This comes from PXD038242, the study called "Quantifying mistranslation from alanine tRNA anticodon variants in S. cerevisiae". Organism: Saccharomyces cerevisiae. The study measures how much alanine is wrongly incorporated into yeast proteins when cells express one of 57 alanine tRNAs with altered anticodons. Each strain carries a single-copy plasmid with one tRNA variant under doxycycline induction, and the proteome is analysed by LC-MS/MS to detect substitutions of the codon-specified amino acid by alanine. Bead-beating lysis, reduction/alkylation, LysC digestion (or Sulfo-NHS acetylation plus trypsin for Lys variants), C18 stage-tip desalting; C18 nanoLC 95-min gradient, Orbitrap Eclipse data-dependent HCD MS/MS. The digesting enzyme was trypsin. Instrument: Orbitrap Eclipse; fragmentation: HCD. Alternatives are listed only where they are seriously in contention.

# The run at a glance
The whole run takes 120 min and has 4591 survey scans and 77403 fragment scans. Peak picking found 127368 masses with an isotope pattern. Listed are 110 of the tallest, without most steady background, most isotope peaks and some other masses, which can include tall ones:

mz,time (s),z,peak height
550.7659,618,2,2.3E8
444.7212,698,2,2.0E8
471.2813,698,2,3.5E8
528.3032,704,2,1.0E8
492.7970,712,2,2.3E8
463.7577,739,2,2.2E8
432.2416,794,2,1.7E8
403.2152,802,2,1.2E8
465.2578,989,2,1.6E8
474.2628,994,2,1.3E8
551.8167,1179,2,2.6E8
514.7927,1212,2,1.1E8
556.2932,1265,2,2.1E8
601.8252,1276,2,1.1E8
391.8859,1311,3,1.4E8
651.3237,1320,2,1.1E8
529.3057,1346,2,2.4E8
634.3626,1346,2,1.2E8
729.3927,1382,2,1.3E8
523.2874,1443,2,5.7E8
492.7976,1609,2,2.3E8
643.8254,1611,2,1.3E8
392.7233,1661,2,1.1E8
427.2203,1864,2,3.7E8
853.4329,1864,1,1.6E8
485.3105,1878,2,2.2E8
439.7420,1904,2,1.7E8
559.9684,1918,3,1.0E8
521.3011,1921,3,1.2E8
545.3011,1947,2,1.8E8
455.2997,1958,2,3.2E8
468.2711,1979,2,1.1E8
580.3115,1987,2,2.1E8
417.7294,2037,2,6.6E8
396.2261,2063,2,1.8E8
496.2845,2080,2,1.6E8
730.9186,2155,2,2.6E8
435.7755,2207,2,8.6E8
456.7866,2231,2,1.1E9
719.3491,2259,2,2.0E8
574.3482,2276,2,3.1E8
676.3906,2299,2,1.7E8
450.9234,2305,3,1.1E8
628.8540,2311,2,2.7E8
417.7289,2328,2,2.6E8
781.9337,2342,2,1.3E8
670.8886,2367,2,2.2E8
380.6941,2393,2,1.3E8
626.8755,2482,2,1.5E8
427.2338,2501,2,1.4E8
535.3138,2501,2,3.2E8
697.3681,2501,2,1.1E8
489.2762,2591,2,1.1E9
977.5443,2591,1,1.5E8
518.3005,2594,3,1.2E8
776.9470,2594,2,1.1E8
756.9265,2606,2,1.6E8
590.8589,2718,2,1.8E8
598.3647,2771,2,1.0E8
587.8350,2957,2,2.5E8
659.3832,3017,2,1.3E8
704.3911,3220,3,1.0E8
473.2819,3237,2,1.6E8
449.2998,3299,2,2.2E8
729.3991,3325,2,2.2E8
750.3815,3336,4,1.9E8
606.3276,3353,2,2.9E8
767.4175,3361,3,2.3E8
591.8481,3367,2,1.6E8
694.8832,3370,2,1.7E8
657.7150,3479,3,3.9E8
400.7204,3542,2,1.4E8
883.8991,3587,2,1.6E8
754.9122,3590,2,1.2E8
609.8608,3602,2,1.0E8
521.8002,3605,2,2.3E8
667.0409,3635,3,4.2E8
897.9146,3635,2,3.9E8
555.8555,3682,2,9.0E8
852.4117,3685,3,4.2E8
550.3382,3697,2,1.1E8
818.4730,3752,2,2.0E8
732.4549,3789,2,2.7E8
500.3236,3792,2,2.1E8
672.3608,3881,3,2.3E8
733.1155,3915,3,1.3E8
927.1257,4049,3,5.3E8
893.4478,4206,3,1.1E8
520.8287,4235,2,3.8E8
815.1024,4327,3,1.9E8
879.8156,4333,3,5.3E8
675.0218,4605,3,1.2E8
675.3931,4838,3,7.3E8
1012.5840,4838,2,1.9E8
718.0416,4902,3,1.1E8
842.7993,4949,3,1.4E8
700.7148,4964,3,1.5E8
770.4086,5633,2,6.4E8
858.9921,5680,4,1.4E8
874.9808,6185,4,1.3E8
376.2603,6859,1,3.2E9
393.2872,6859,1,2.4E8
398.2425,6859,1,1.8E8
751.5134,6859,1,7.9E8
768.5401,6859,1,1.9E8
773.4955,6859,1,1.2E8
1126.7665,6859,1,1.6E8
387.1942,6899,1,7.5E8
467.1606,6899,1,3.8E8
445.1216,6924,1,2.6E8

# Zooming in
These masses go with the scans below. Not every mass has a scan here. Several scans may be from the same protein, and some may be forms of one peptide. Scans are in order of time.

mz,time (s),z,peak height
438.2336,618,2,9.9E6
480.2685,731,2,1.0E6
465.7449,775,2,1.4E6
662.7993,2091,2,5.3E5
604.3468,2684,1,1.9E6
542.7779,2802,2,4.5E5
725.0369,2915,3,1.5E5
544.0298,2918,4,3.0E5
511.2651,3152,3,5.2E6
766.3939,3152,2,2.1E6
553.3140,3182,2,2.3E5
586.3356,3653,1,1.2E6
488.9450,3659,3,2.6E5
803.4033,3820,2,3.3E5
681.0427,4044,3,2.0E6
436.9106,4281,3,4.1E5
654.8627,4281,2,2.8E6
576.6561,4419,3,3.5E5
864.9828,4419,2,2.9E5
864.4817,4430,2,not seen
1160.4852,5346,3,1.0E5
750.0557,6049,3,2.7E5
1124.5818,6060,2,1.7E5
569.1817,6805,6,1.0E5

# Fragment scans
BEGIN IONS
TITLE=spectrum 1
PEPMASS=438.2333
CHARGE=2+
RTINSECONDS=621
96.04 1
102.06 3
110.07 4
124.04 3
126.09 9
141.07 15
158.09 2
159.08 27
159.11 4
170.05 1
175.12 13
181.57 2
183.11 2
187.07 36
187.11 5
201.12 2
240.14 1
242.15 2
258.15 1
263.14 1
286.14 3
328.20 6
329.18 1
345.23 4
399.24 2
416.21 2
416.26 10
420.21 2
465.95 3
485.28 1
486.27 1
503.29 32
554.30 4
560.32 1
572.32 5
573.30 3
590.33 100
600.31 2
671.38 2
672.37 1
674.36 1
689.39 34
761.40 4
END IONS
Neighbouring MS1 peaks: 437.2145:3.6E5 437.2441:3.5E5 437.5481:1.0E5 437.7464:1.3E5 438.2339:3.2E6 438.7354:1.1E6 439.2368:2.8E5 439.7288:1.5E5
Rank 1: GEVSSAK[Acetyl]R
Chance of being right: 0.98
Protein: Pescadillo homolog (NOP7, P53261)
Explained peaks: 175.12 = y1, 345.23 = y2, 416.26 = y3, 503.29 = y4, 590.33 = y5, 689.39 = y6, 187.07 = b2, 286.14 = b3, 158.09 = y1-NH3, 328.20 = y2-NH3, 399.24 = y3-NH3, 485.28 = y4-H2O, 486.27 = y4-NH3, 572.32 = y5-H2O, 573.30 = y5-NH3, 671.38 = y6-H2O, 672.37 = y6-NH3, 159.08 = a2, 258.15 = a3, 159.11 = internal VS-CO, 187.11 = internal VS, 242.15 = internal AK[Acetyl], 329.18 = internal SAK[Acetyl], 416.21 = internal SSAK[Acetyl], 102.06 = immonium E, 126.09 = immonium K(ac)-NH3

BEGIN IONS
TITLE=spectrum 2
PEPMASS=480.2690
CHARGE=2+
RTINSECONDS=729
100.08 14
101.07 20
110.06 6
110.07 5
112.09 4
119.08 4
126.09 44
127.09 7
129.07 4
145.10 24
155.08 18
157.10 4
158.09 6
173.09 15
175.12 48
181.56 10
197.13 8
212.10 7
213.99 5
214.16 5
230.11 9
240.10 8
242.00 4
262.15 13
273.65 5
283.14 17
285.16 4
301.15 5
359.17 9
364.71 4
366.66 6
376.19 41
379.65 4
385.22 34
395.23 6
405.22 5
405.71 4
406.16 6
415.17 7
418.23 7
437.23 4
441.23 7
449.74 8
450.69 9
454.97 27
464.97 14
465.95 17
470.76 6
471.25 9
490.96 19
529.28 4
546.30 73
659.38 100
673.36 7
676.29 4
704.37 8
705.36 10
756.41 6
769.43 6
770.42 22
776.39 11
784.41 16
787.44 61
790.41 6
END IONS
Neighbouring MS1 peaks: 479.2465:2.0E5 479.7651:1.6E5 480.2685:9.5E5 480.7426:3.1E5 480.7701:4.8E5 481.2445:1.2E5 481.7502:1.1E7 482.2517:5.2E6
Rank 1: ATQLK[Acetyl]NSR
Chance of being right: 0.99
Protein: Calcium channel YVC1 (YVC1, Q12324)
Explained peaks: 175.12 = y1, 262.15 = y2, 376.19 = y3, 546.30 = y4, 273.65 = y4²⁺, 659.38 = y5, 787.44 = y6, 173.09 = b2, 301.15 = b3, 158.09 = y1-NH3, 359.17 = y3-NH3, 529.28 = y4-NH3, 769.43 = y6-H2O, 770.42 = y6-NH3, 385.22 = y6-H2O²⁺, 155.08 = b2-H2O, 283.14 = b3-H2O, 145.10 = a2, 212.10 = internal TQ-H2O, 230.11 = internal TQ, 285.16 = internal K[Acetyl]N, 101.07 = immonium Q, 112.09 = immonium R-NH3, 126.09 = immonium K(ac)-NH3

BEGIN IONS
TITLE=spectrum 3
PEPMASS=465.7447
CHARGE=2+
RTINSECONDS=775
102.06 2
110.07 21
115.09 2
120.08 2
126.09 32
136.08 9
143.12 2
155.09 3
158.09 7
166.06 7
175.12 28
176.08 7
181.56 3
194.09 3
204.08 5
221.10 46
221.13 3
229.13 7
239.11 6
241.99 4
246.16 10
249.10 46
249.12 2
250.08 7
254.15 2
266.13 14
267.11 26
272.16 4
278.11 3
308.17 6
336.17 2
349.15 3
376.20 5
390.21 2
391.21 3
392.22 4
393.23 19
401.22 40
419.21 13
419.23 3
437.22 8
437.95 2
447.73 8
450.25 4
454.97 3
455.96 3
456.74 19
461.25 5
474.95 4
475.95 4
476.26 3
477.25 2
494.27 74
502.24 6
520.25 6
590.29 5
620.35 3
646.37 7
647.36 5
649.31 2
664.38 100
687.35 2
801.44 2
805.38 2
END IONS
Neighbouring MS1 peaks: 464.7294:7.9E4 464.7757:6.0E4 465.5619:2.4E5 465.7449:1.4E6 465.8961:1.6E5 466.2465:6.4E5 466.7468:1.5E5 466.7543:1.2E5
Rank 1: EHK[Acetyl]TFAR
Chance of being right: 0.99
Protein: Pescadillo homolog (NOP7, P53261)
Explained peaks: 175.12 = y1, 246.16 = y2, 393.23 = y3, 494.27 = y4, 664.38 = y5, 801.44 = y6, 401.22 = y6²⁺, 267.11 = b2, 437.22 = b3, 158.09 = y1-NH3, 229.13 = y2-NH3, 376.20 = y3-NH3, 476.26 = y4-H2O, 477.25 = y4-NH3, 646.37 = y5-H2O, 647.36 = y5-NH3, 392.22 = y6-H2O²⁺, 249.10 = b2-H2O, 419.21 = b3-H2O, 520.25 = b4-H2O, 102.06 = a1, 239.11 = a2, 456.74 = prec-H2O²⁺, 221.13 = internal TF-CO, 249.12 = internal TF, 254.15 = internal K[Acetyl]T-H2O, 272.16 = internal K[Acetyl]T, 308.17 = internal HK[Acetyl], 419.23 = internal K[Acetyl]TF, 110.07 = immonium H, 120.08 = immonium F, 126.09 = immonium K(ac)-NH3, 143.12 = immonium K(ac)

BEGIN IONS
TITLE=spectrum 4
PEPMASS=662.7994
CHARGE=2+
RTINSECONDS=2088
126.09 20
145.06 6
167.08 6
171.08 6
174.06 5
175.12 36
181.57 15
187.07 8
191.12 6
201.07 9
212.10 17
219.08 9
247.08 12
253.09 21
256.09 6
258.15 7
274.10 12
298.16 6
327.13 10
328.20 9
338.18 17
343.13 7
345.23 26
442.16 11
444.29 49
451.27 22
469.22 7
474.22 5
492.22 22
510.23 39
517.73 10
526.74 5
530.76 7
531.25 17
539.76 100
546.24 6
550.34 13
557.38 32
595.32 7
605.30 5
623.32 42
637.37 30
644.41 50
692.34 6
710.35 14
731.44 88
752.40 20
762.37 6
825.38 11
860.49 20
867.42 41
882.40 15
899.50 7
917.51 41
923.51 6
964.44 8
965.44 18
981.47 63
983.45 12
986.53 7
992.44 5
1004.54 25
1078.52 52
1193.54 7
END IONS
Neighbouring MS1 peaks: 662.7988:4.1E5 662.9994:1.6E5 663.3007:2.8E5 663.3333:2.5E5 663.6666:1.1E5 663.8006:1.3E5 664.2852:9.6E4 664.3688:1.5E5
Rank 1: MDPNDDSVIYR
Chance of being right: 0.99
Protein: Very long-chain fatty acid transport protein (FAT1, P38225)
Explained peaks: 175.12 = y1, 338.18 = y2, 451.27 = y3, 550.34 = y4, 637.37 = y5, 752.40 = y6, 867.42 = y7, 981.47 = y8, 1078.52 = y9, 539.76 = y9²⁺, 1193.54 = y10, 247.08 = b2, 964.44 = y8-NH3, 530.76 = y9-H2O²⁺, 531.25 = y9-NH3²⁺, 219.08 = a2, 327.13 = internal DPN, 442.16 = internal DPND

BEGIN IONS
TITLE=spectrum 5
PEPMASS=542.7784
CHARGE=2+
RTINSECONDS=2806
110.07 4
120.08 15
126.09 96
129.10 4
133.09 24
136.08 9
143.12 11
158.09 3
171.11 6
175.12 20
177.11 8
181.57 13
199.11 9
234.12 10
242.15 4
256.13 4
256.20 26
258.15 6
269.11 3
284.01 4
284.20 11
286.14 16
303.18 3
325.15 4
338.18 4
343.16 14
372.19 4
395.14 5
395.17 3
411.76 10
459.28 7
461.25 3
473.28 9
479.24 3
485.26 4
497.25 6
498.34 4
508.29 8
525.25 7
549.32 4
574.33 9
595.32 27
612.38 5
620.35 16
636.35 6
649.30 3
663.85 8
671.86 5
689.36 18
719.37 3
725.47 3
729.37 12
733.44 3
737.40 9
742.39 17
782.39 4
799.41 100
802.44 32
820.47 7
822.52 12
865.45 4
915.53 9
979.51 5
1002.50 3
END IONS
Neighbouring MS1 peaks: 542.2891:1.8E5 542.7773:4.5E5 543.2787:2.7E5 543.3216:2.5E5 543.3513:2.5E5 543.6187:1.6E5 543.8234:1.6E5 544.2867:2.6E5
Rank 1: DK[Acetyl]GFSGLYR
Chance of being right: 0.98
Protein: Tricarboxylate transport protein (CTP1, P38152)
Explained peaks: 175.12 = y1, 338.18 = y2, 508.29 = y4, 595.32 = y5, 742.39 = y6, 799.41 = y7, 485.26 = y8²⁺, 286.14 = b2, 343.16 = b3, 158.09 = y1-NH3, 782.39 = y7-NH3, 269.11 = b2-NH3, 325.15 = b3-H2O, 258.15 = a2, 120.08 = immonium F, 126.09 = immonium K(ac)-NH3, 136.08 = immonium Y, 143.12 = immonium K(ac)

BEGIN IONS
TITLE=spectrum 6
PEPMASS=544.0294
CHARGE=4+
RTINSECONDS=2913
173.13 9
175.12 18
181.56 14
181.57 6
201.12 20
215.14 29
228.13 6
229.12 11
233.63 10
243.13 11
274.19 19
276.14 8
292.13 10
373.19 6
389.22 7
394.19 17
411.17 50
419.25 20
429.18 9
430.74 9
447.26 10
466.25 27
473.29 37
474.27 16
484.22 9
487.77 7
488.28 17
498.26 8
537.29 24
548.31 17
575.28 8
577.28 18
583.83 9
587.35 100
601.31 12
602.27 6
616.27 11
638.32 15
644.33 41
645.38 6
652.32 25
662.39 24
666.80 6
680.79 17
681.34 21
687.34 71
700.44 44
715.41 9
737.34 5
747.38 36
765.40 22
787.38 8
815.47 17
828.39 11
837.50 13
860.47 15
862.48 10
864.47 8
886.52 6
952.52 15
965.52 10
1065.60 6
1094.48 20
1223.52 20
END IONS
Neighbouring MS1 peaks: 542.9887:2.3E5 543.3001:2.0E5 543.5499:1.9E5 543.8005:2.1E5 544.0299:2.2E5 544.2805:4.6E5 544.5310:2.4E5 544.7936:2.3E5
Rank 1: LEENRDSYTLDHIIK[Acetyl]ER
Chance of being right: 0.99
Protein: Pescadillo homolog (NOP7, P53261)
Explained peaks: 175.12 = y1, 474.27 = y3, 587.35 = y4, 700.44 = y5, 837.50 = y6, 419.25 = y6²⁺, 952.52 = y7, 1065.60 = y8, 583.83 = y9²⁺, 601.31 = y14³⁺, 644.33 = y15³⁺, 687.34 = y16³⁺, 243.13 = b2, 737.34 = b12²⁺, 215.14 = a2

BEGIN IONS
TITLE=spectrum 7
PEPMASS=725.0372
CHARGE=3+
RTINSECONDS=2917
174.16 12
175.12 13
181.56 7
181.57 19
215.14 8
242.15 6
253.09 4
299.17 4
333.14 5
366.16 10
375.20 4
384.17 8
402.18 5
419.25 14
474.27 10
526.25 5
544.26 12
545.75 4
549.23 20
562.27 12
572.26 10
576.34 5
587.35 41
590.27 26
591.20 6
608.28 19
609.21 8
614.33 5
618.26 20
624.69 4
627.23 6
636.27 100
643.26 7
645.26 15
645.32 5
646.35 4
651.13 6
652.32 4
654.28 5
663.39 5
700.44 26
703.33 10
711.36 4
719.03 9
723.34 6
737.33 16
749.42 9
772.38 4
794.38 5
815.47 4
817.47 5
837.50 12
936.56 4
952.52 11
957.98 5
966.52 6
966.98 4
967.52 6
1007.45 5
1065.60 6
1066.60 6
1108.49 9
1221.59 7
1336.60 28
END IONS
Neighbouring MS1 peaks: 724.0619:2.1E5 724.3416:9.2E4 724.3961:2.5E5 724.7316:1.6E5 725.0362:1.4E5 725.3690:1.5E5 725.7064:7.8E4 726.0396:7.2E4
Same neutral mass as scan 6, at another charge and at about the same time. Shared peaks include scan 6's y1, y3, y4, y5, y6, y6²⁺, y7 and y8.
Rank 1: LEENRDSYTLDHIIK[Acetyl]ER
Chance of being right: 0.99
Protein: Pescadillo homolog (NOP7, P53261)
Explained peaks: 175.12 = y1, 474.27 = y3, 587.35 = y4, 700.44 = y5, 837.50 = y6, 419.25 = y6²⁺, 952.52 = y7, 1065.60 = y8, 1007.45 = b8, 1108.49 = b9, 1336.60 = b11, 737.33 = b12²⁺, 545.75 = b9-H2O²⁺, 215.14 = a2, 719.03 = prec-H2O³⁺, 1066.60 = y8 M+1

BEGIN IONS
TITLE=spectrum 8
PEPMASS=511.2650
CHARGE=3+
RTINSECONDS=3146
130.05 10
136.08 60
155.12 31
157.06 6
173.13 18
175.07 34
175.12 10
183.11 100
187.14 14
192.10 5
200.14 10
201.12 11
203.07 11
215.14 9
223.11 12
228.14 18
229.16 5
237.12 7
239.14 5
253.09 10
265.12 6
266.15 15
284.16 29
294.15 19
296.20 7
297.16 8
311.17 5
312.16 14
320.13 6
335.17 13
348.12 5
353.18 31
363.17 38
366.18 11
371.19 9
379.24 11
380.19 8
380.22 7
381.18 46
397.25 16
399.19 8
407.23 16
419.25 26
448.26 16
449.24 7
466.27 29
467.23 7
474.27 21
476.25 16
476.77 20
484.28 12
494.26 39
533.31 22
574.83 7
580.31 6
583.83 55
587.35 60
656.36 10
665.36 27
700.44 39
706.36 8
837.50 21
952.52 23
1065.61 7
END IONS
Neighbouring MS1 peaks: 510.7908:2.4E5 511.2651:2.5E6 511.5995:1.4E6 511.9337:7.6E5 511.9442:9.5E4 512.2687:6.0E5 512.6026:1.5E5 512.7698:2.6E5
Relative to scan 6, the neutral mass is about 641.32 Da lighter. Shared peaks include scan 6's y3, y4, y5, y6, y6²⁺, y7, y8 and y9²⁺.
Rank 1: DSYTLDHIIK[Acetyl]ER
Chance of being right: 0.99
Protein: Pescadillo homolog (NOP7, P53261)
Explained peaks: 175.12 = y1, 474.27 = y3, 587.35 = y4, 700.44 = y5, 837.50 = y6, 419.25 = y6²⁺, 952.52 = y7, 476.77 = y7²⁺, 1065.61 = y8, 533.31 = y8²⁺, 583.83 = y9²⁺, 665.36 = y10²⁺, 203.07 = b2, 574.83 = y9-H2O²⁺, 656.36 = y10-H2O²⁺, 348.12 = b3-H2O, 175.07 = a2, 366.18 = internal LDH, 467.23 = internal TLDH, 136.08 = immonium Y

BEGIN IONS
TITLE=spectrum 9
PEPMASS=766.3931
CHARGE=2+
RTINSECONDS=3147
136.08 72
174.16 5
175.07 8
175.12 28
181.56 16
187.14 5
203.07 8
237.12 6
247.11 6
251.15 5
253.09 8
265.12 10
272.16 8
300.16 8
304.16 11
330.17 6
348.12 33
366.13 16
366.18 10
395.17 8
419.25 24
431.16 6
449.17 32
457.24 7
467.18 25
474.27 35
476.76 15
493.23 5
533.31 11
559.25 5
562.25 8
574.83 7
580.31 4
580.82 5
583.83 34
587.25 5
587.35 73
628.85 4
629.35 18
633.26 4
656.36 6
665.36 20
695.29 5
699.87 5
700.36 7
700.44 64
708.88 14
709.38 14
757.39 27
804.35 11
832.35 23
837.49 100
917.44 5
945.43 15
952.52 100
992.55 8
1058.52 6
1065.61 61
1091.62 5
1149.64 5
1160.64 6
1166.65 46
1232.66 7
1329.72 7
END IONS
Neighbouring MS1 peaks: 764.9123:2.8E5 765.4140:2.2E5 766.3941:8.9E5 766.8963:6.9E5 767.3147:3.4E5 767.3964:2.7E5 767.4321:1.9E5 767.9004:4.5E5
The same neutral mass as scan 8, in a different charge state and at about the same time. The peaks in common include that scan's y6, y6²⁺, y7, y7²⁺, y8, y8²⁺, y9²⁺ and y10²⁺.
Rank 1: DSYTLDHIIK[Acetyl]ER
Chance of being right: 0.99
Protein: Pescadillo homolog (NOP7, P53261)
Explained peaks: 175.12 = y1, 304.16 = y2, 474.27 = y3, 587.35 = y4, 700.44 = y5, 837.49 = y6, 419.25 = y6²⁺, 952.52 = y7, 476.76 = y7²⁺, 1065.61 = y8, 533.31 = y8²⁺, 1166.65 = y9, 583.83 = y9²⁺, 1329.72 = y10, 665.36 = y10²⁺, 708.88 = y11²⁺, 203.07 = b2, 366.13 = b3, 467.18 = b4, 695.29 = b6, 832.35 = b7, 945.43 = b8, 1058.52 = b9, 457.24 = y3-NH3, 1149.64 = y9-NH3, 574.83 = y9-H2O²⁺, 656.36 = y10-H2O²⁺, 699.87 = y11-H2O²⁺, 700.36 = y11-NH3²⁺, 348.12 = b3-H2O, 449.17 = b4-H2O, 562.25 = b5-H2O, 175.07 = a2, 804.35 = a7, 917.44 = a8, 757.39 = prec-H2O²⁺, 237.12 = internal YT-CO, 247.11 = internal YT-H2O, 251.15 = internal HI, 253.09 = internal DH, 265.12 = internal YT, 272.16 = internal K[Acetyl]E-CO, 300.16 = internal K[Acetyl]E, 330.17 = internal TLD, 366.18 = internal LDH, 493.23 = internal YTLD, 136.08 = immonium Y, 709.38 = y11²⁺ M+1

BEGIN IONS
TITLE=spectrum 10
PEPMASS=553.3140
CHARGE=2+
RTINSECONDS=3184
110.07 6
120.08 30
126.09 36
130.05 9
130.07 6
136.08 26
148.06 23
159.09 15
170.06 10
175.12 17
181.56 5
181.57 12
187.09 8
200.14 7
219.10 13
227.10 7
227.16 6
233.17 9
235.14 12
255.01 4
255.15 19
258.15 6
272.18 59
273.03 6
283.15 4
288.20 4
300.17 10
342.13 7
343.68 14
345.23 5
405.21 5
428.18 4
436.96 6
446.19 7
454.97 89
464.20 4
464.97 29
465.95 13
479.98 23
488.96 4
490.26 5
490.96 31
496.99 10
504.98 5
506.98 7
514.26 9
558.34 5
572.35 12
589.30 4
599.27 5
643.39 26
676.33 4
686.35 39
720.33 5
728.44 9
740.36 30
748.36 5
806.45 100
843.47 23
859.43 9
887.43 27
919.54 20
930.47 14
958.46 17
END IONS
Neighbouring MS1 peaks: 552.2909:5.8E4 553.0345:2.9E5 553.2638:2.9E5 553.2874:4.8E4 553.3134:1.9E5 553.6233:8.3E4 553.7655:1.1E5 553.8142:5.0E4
Rank 1: WIYAK[Acetyl]LNR
Chance of being right: 0.99
Protein: Mannose 6-phosphate receptor-like protein 1 (MRL1, Q06815)
Explained peaks: 175.12 = y1, 572.35 = y4, 643.39 = y5, 806.45 = y6, 919.54 = y7, 300.17 = b2, 272.18 = a2, 405.21 = internal YAK[Acetyl], 126.09 = immonium K(ac)-NH3, 136.08 = immonium Y, 159.09 = immonium W

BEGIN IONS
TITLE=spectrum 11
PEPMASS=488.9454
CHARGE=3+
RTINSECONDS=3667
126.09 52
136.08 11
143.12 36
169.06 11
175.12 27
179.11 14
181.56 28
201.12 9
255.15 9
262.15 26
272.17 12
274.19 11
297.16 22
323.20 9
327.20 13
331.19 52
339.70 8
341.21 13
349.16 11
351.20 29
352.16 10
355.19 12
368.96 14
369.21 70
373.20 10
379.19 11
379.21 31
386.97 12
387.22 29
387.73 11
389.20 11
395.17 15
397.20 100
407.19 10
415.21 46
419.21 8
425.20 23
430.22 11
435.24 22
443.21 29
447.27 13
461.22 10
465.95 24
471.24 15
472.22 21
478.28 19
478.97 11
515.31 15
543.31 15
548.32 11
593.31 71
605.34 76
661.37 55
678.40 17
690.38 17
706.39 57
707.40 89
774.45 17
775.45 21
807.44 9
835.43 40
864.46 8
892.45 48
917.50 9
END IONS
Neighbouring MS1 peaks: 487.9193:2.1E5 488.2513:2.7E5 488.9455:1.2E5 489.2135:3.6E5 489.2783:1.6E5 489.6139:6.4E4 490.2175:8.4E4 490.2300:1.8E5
Rank 1: RLC[Carbamidomethyl]IFK[Acetyl]GIYPR
Chance of being right: 0.99
Protein: Pescadillo homolog (NOP7, P53261)
Explained peaks: 175.12 = y1, 272.17 = y2, 435.24 = y3, 548.32 = y4, 605.34 = y5, 775.45 = y6, 430.22 = b3, 543.31 = b4, 690.38 = b5, 917.50 = b7, 255.15 = y2-NH3, 515.31 = a4, 126.09 = immonium K(ac)-NH3, 136.08 = immonium Y, 143.12 = immonium K(ac)

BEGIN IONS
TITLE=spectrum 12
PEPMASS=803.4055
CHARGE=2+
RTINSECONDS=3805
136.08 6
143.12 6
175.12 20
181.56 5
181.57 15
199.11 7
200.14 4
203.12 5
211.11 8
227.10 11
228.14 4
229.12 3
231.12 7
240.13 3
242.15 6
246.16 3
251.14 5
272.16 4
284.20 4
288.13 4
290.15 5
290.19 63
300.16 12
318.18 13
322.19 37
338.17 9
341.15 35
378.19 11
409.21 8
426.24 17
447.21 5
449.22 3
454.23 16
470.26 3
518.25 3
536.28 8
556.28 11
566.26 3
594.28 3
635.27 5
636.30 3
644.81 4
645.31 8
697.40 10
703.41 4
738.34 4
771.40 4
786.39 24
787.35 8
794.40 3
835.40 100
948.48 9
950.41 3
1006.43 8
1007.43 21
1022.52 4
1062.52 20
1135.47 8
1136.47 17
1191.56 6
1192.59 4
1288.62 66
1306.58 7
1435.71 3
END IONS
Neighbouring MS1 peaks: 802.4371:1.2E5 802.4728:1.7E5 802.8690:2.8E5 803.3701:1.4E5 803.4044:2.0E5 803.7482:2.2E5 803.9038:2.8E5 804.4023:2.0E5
Rank 1: K[Acetyl]FPENIPSDVDFR
Chance of being right: 0.99
Protein: Pescadillo homolog (NOP7, P53261)
Explained peaks: 175.12 = y1, 322.19 = y2, 536.28 = y4, 738.34 = y6, 835.40 = y7, 948.48 = y8, 1062.52 = y9, 1191.56 = y10, 1288.62 = y11, 644.81 = y11²⁺, 318.18 = b2, 771.40 = b6, 636.30 = y11-NH3²⁺, 143.12 = a1, 290.19 = a2, 794.40 = prec-H2O²⁺, 199.11 = internal PE-CO, 200.14 = internal NI-CO, 227.10 = internal PE, 228.14 = internal NI, 341.15 = internal PEN, 454.23 = internal PENI

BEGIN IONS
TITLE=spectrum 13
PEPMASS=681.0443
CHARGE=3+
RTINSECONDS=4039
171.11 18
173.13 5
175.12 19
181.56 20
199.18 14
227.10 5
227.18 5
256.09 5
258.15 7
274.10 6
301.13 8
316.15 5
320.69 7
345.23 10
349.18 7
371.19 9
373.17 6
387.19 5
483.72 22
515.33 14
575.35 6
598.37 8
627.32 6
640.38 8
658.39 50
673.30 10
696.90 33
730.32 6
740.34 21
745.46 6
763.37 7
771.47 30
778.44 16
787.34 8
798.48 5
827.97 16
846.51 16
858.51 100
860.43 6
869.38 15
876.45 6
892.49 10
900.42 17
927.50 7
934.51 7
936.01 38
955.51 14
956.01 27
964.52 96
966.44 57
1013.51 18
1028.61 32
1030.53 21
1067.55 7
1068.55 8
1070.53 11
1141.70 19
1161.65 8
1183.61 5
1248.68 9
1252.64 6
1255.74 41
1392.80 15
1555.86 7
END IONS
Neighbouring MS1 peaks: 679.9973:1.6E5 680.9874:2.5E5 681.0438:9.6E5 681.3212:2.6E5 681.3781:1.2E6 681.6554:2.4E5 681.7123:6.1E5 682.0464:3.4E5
Rank 1: no confident match

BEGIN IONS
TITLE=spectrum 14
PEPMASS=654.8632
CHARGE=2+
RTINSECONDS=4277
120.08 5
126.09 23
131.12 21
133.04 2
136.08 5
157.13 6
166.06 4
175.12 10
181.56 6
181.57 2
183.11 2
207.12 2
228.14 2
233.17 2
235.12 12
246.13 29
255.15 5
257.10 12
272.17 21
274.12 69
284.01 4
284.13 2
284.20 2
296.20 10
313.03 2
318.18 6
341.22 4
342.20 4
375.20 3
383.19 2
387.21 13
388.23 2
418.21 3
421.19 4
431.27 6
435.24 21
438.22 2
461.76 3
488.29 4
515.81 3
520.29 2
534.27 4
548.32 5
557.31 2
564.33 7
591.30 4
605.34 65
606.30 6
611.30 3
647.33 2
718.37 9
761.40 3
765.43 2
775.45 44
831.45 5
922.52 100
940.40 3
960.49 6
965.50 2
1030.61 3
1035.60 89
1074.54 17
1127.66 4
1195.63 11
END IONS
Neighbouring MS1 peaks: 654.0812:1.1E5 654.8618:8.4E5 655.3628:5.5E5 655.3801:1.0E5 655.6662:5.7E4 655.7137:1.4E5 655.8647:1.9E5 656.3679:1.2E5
Against scan 11, this peptide measures about 156.10 Da lighter. The peaks in common include scan 11's y1, y2, y3, y4, y5 and y6. Moved by the same mass: scan 11's b3 to 274.12 (b2 here), b4 to 387.21 (b3 here), b5 to 534.27 (b4 here), b7 to 761.40 (b6 here).
Rank 1: LC[Carbamidomethyl]IFK[Acetyl]GIYPR
Chance of being right: 0.99
Protein: Pescadillo homolog (NOP7, P53261)
Explained peaks: 175.12 = y1, 272.17 = y2, 435.24 = y3, 548.32 = y4, 605.34 = y5, 775.45 = y6, 388.23 = y6²⁺, 922.52 = y7, 461.76 = y7²⁺, 1035.60 = y8, 1195.63 = y9, 274.12 = b2, 387.21 = b3, 534.27 = b4, 761.40 = b6, 255.15 = y2-NH3, 418.21 = y3-NH3, 246.13 = a2, 228.14 = internal K[Acetyl]G, 318.18 = internal FK[Acetyl], 341.22 = internal K[Acetyl]GI, 375.20 = internal FK[Acetyl]G, 421.19 = internal C[Carbamidomethyl]IF, 431.27 = internal IFK[Acetyl], 488.29 = internal IFK[Acetyl]G, 591.30 = internal C[Carbamidomethyl]IFK[Acetyl], 120.08 = immonium F, 126.09 = immonium K(ac)-NH3, 133.04 = immonium C(cam), 136.08 = immonium Y

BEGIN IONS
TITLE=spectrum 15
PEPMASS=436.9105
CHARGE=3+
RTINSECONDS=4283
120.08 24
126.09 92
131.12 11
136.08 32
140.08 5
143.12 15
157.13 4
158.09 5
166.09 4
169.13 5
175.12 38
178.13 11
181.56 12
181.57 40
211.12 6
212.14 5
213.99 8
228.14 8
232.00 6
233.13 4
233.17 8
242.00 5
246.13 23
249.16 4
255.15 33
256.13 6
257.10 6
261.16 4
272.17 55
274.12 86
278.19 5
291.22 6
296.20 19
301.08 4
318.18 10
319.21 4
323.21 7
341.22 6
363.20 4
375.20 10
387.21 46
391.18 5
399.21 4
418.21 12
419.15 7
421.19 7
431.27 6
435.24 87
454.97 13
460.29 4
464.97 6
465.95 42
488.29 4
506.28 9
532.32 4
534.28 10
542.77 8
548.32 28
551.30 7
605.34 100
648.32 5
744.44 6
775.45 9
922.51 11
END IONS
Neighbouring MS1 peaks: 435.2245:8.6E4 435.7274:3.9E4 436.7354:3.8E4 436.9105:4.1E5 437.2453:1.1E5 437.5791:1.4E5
The same neutral mass as scan 14, in a different charge state and at about the same time. The peaks in common include scan 14's b4, y1, y2, y3, y4, y5, y6 and y7.
Rank 1: LC[Carbamidomethyl]IFK[Acetyl]GIYPR
Chance of being right: 0.99
Protein: Pescadillo homolog (NOP7, P53261)
Explained peaks: 175.12 = y1, 272.17 = y2, 435.24 = y3, 548.32 = y4, 605.34 = y5, 775.45 = y6, 922.51 = y7, 399.21 = y9³⁺, 274.12 = b2, 387.21 = b3, 534.28 = b4, 158.09 = y1-NH3, 255.15 = y2-NH3, 418.21 = y3-NH3, 246.13 = a2, 506.28 = a4, 228.14 = internal K[Acetyl]G, 233.17 = internal IF-CO, 261.16 = internal IF, 318.18 = internal FK[Acetyl], 341.22 = internal K[Acetyl]GI, 375.20 = internal FK[Acetyl]G, 421.19 = internal C[Carbamidomethyl]IF, 431.27 = internal IFK[Acetyl], 488.29 = internal IFK[Acetyl]G, 120.08 = immonium F, 126.09 = immonium K(ac)-NH3, 136.08 = immonium Y, 143.12 = immonium K(ac)

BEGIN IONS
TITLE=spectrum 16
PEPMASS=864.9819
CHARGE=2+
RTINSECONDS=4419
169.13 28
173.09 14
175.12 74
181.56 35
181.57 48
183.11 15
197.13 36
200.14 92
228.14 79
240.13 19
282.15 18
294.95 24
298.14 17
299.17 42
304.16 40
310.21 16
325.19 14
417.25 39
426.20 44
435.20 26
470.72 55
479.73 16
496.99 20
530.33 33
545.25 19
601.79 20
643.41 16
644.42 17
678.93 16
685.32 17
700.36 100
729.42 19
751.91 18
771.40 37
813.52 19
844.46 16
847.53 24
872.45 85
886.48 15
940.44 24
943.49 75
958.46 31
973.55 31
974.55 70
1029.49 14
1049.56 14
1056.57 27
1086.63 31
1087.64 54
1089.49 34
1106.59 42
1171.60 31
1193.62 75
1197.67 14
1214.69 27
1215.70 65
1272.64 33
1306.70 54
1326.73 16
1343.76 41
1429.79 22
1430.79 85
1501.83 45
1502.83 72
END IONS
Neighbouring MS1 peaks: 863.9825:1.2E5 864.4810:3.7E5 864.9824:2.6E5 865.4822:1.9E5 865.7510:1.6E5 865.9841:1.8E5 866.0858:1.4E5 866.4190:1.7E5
Rank 1: NLASQQLC[Carbamidomethyl]K[Acetyl]LLIER picked at isotope +1
Chance of being right: 0.95
Protein: Calcium channel YVC1 (YVC1, Q12324)
Explained peaks: 175.12 = y1, 304.16 = y2, 417.25 = y3, 530.33 = y4, 643.41 = y5, 813.52 = y6, 973.55 = y7, 1086.63 = y8, 1214.69 = y9, 1429.79 = y11, 228.14 = b2, 299.17 = b3, 1197.67 = y9-NH3, 282.15 = b3-NH3, 200.14 = a2, 644.42 = y5 M+1, 974.55 = y7 M+1, 1087.64 = y8 M+1, 1215.70 = y9 M+1, 1430.79 = y11 M+1

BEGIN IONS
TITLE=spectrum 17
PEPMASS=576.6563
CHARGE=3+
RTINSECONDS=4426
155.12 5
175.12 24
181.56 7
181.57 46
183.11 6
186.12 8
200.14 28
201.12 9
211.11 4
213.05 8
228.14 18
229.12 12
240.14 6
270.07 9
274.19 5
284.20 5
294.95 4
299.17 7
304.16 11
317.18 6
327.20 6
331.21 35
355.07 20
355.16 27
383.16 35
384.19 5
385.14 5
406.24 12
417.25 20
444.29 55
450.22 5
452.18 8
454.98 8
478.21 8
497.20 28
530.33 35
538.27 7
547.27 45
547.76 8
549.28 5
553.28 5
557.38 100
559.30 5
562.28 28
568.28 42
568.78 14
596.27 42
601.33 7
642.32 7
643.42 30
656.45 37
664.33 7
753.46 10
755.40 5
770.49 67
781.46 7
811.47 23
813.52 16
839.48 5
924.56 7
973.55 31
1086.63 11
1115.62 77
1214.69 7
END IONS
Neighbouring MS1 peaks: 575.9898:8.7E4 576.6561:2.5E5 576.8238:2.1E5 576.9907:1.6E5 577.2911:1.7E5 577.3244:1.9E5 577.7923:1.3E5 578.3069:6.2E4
Rank 1: NLASQQLC[Carbamidomethyl]K[Acetyl]LLIER
Chance of being right: 0.99
Protein: Calcium channel YVC1 (YVC1, Q12324)
Explained peaks: 175.12 = y1, 304.16 = y2, 417.25 = y3, 530.33 = y4, 643.42 = y5, 813.52 = y6, 973.55 = y7, 1086.63 = y8, 1214.69 = y9, 228.14 = b2, 299.17 = b3, 642.32 = b6, 755.40 = b7, 211.11 = b2-NH3, 200.14 = a2

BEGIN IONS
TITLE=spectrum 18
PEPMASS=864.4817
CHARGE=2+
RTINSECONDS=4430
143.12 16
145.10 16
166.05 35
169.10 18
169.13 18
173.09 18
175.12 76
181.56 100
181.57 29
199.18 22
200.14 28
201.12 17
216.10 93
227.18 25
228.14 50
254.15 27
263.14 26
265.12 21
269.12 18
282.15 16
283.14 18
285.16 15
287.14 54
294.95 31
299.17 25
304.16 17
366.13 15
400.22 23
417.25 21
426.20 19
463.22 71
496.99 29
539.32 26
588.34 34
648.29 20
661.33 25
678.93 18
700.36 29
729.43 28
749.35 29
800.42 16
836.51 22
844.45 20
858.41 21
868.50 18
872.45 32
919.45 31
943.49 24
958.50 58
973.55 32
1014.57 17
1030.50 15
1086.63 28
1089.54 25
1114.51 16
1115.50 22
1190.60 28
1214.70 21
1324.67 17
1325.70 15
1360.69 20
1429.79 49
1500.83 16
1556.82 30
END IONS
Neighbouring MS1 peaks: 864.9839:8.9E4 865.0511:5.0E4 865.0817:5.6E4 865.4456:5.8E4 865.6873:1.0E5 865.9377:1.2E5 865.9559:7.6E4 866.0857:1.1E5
The same neutral mass as scan 17, at another charge and at about the same time. Recurring here: that scan's b2, b3, y1, y2, y3, y7, y8 and y9.
Rank 1: NLASQQLC[Carbamidomethyl]K[Acetyl]LLIER
Chance of being right: 0.99
Protein: Calcium channel YVC1 (YVC1, Q12324)
Explained peaks: 175.12 = y1, 304.16 = y2, 417.25 = y3, 973.55 = y7, 1086.63 = y8, 1214.70 = y9, 1429.79 = y11, 1500.83 = y12, 228.14 = b2, 299.17 = b3, 287.14 = y2-NH3, 400.22 = y3-NH3, 282.15 = b3-NH3, 200.14 = a2, 143.12 = immonium K(ac)

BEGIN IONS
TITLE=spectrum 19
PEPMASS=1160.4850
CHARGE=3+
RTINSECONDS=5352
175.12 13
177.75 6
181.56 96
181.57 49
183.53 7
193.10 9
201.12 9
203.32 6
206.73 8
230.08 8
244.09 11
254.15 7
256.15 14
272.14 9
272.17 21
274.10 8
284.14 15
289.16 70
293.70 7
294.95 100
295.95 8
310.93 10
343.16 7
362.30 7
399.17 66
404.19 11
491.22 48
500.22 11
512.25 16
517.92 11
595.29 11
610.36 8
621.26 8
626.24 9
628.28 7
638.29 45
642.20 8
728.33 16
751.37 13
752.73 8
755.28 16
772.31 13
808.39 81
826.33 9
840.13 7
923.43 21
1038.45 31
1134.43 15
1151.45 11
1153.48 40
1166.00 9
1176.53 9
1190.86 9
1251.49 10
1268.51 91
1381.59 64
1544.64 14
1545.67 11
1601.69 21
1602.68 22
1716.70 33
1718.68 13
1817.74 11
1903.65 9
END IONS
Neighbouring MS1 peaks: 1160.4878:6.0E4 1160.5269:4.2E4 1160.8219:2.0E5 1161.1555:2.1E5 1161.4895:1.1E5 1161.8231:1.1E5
Rank 1: LNDDANEYDTPWDLTDGYLDDDDGLFSDNR
Chance of being right: 0.99
Protein: Calcium channel YVC1 (YVC1, Q12324)
Explained peaks: 175.12 = y1, 289.16 = y2, 404.19 = y3, 491.22 = y4, 638.29 = y5, 751.37 = y6, 808.39 = y7, 923.43 = y8, 1038.45 = y9, 1153.48 = y10, 1268.51 = y11, 1381.59 = y12, 1544.64 = y13, 1601.69 = y14, 1716.70 = y15, 1817.74 = y16, 343.16 = b3, 772.31 = b7, 1151.45 = b10, 272.14 = y2-NH3, 621.26 = y5-NH3, 1251.49 = y11-NH3, 626.24 = b6-NH3, 755.28 = b7-NH3, 1134.43 = b10-NH3, 230.08 = internal ND, 244.09 = internal NE, 256.15 = internal PW-CO, 274.10 = internal TDG, 284.14 = internal PW, 399.17 = internal PWD, 500.22 = internal DTPW, 512.25 = internal PWDL, 728.33 = internal PWDLTD, 1602.68 = y14 M+1

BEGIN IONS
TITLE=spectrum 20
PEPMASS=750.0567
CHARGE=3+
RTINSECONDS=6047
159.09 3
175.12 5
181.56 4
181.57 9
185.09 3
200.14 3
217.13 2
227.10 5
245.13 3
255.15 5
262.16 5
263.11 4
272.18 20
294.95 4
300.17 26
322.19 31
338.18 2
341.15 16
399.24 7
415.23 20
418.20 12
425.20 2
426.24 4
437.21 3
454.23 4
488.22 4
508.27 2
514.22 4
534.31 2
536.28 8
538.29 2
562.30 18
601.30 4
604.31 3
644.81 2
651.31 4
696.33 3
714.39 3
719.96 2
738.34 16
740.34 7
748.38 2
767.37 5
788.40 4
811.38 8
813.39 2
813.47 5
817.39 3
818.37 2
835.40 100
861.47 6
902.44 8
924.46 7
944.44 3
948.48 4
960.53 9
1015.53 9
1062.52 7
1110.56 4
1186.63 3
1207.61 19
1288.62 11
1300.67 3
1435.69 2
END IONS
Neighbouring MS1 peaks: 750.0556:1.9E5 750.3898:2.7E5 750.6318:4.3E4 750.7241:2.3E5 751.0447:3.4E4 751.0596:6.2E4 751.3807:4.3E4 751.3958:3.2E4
Compared with scan 12, this peptide measures about 642.35 Da heavier. Recurring here: that scan's y2, y4, y6, y7, y8, y9, y11 and y11²⁺. Shifted by that mass: scan 12's b2 to 960.53 (b7 here).
Rank 1: WLVPFK[Acetyl]FPENIPSDVDFR
Chance of being right: 0.99
Protein: Pescadillo homolog (NOP7, P53261)
Explained peaks: 175.12 = y1, 322.19 = y2, 437.21 = y3, 536.28 = y4, 651.31 = y5, 738.34 = y6, 835.40 = y7, 418.20 = y7²⁺, 948.48 = y8, 1062.52 = y9, 1288.62 = y11, 644.81 = y11²⁺, 1435.69 = y12, 300.17 = b2, 399.24 = b3, 813.47 = b6, 960.53 = b7, 1186.63 = b9, 1300.67 = b10, 817.39 = y7-H2O, 818.37 = y7-NH3, 272.18 = a2, 185.09 = internal PS, 217.13 = internal PF-CO, 227.10 = internal PE, 245.13 = internal PF, 341.15 = internal PEN, 415.23 = internal PFK[Acetyl], 454.23 = internal PENI, 488.22 = internal FPEN, 514.22 = internal PSDVD, 562.30 = internal PFK[Acetyl]F, 788.40 = internal PFK[Acetyl]FPE, 159.09 = immonium W
Probable co-eluting peptide: EAELLEQMVPSVLAC[Carbamidomethyl]LEYR/3 at m/z 750.71, with 338.18 = y2, 740.34 = y5, 811.38 = y6, 813.39 = b7, 924.46 = y7, 944.44 = b8, 1110.56 = y9, 1207.61 = y10

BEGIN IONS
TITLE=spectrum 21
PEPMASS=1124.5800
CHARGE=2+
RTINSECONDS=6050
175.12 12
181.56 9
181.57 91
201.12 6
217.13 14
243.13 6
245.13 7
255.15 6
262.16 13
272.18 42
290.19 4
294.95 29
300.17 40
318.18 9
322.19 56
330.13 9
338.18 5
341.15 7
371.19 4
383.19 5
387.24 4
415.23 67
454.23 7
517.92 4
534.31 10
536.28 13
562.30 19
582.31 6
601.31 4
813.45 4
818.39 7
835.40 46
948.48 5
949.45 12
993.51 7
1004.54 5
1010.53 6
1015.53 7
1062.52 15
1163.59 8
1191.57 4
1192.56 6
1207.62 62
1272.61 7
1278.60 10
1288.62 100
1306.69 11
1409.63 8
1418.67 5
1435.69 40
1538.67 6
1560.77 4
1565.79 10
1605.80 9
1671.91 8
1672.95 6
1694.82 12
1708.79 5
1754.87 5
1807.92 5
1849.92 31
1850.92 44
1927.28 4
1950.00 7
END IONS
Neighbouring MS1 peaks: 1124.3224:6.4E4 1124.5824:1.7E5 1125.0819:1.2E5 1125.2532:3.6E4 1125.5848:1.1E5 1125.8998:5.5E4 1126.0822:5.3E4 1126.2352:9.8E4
The same neutral mass as scan 20, in a different charge state and at about the same time. Recurring here: that scan's y1, y2, y4, y7, y8, y9, y11 and y12.
Rank 1: WLVPFK[Acetyl]FPENIPSDVDFR
Chance of being right: 0.99
Protein: Pescadillo homolog (NOP7, P53261)
Explained peaks: 175.12 = y1, 322.19 = y2, 536.28 = y4, 835.40 = y7, 948.48 = y8, 1062.52 = y9, 1191.57 = y10, 1288.62 = y11, 1435.69 = y12, 1605.80 = y13, 1849.92 = y15, 300.17 = b2, 1418.67 = y12-NH3, 272.18 = a2, 217.13 = internal PF-CO, 245.13 = internal PF, 290.19 = internal FK[Acetyl]-CO, 318.18 = internal FK[Acetyl], 341.15 = internal PEN, 415.23 = internal PFK[Acetyl], 454.23 = internal PENI, 562.30 = internal PFK[Acetyl]F, 1850.92 = y15 M+1
Probable co-eluting peptide: EAELLEQMVPSVLAC[Carbamidomethyl]LEYR/2 at m/z 1125.57, with 330.13 = b3, 338.18 = y2, 1207.62 = y10, 1306.69 = y11, 1565.79 = y13, 1694.82 = y14, 1807.92 = y15

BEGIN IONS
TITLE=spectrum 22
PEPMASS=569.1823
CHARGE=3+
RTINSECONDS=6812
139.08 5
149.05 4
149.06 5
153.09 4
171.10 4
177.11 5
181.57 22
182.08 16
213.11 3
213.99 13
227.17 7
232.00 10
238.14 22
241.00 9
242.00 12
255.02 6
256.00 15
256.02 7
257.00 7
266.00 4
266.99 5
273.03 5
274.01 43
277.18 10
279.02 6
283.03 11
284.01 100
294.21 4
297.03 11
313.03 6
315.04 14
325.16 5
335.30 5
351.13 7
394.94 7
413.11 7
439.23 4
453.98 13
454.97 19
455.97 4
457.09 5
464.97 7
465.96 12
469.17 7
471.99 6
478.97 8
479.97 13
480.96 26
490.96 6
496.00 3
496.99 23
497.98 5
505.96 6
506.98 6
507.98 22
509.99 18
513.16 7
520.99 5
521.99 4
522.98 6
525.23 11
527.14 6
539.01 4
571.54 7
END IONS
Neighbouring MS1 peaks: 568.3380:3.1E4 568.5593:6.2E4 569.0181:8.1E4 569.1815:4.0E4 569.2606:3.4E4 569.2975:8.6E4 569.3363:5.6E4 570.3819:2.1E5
Rank 1: not identified

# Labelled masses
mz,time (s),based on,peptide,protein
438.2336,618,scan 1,GEVSSAK[Acetyl]R,NOP7
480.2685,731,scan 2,ATQLK[Acetyl]NSR,YVC1
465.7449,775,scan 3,EHK[Acetyl]TFAR,NOP7
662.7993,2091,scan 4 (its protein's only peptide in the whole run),MDPNDDSVIYR,FAT1 (rests on one peptide)
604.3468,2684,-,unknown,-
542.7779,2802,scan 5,DK[Acetyl]GFSGLYR,CTP1
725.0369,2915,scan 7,LEENRDSYTLDHIIK[Acetyl]ER,NOP7
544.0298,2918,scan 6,LEENRDSYTLDHIIK[Acetyl]ER,NOP7
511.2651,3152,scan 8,DSYTLDHIIK[Acetyl]ER,NOP7
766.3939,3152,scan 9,DSYTLDHIIK[Acetyl]ER,NOP7
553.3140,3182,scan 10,WIYAK[Acetyl]LNR,MRL1
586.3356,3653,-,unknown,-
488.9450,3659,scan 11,RLC[Carbamidomethyl]IFK[Acetyl]GIYPR,NOP7
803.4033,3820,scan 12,K[Acetyl]FPENIPSDVDFR,NOP7
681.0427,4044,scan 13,unknown,-
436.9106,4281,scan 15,LC[Carbamidomethyl]IFK[Acetyl]GIYPR,NOP7
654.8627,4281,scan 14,LC[Carbamidomethyl]IFK[Acetyl]GIYPR,NOP7
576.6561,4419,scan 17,NLASQQLC[Carbamidomethyl]K[Acetyl]LLIER,YVC1
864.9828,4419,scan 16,NLASQQLC[Carbamidomethyl]K[Acetyl]LLIER picked at isotope +1,YVC1
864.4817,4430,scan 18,NLASQQLC[Carbamidomethyl]K[Acetyl]LLIER,YVC1
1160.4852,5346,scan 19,LNDDANEYDTPWDLTDGYLDDDDGLFSDNR,YVC1
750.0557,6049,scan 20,WLVPFK[Acetyl]FPENIPSDVDFR,NOP7
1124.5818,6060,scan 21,WLVPFK[Acetyl]FPENIPSDVDFR,NOP7
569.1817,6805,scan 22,unknown,-

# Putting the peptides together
- Scans 1, 3, 6, 7, 8, 9, 11, 12, 14, 15, 20 and 21: 8 peptides of Pescadillo homolog (NOP7, P53261). These scans cover residues 34-44, 82-88, 97-121 and 199-216 of its 605 residues.
- Scans 2, 16, 17, 18 and 19: 3 peptides of Calcium channel YVC1 (YVC1, Q12324). These scans cover residues 125-138, 554-583 and 589-596 of its 675 residues.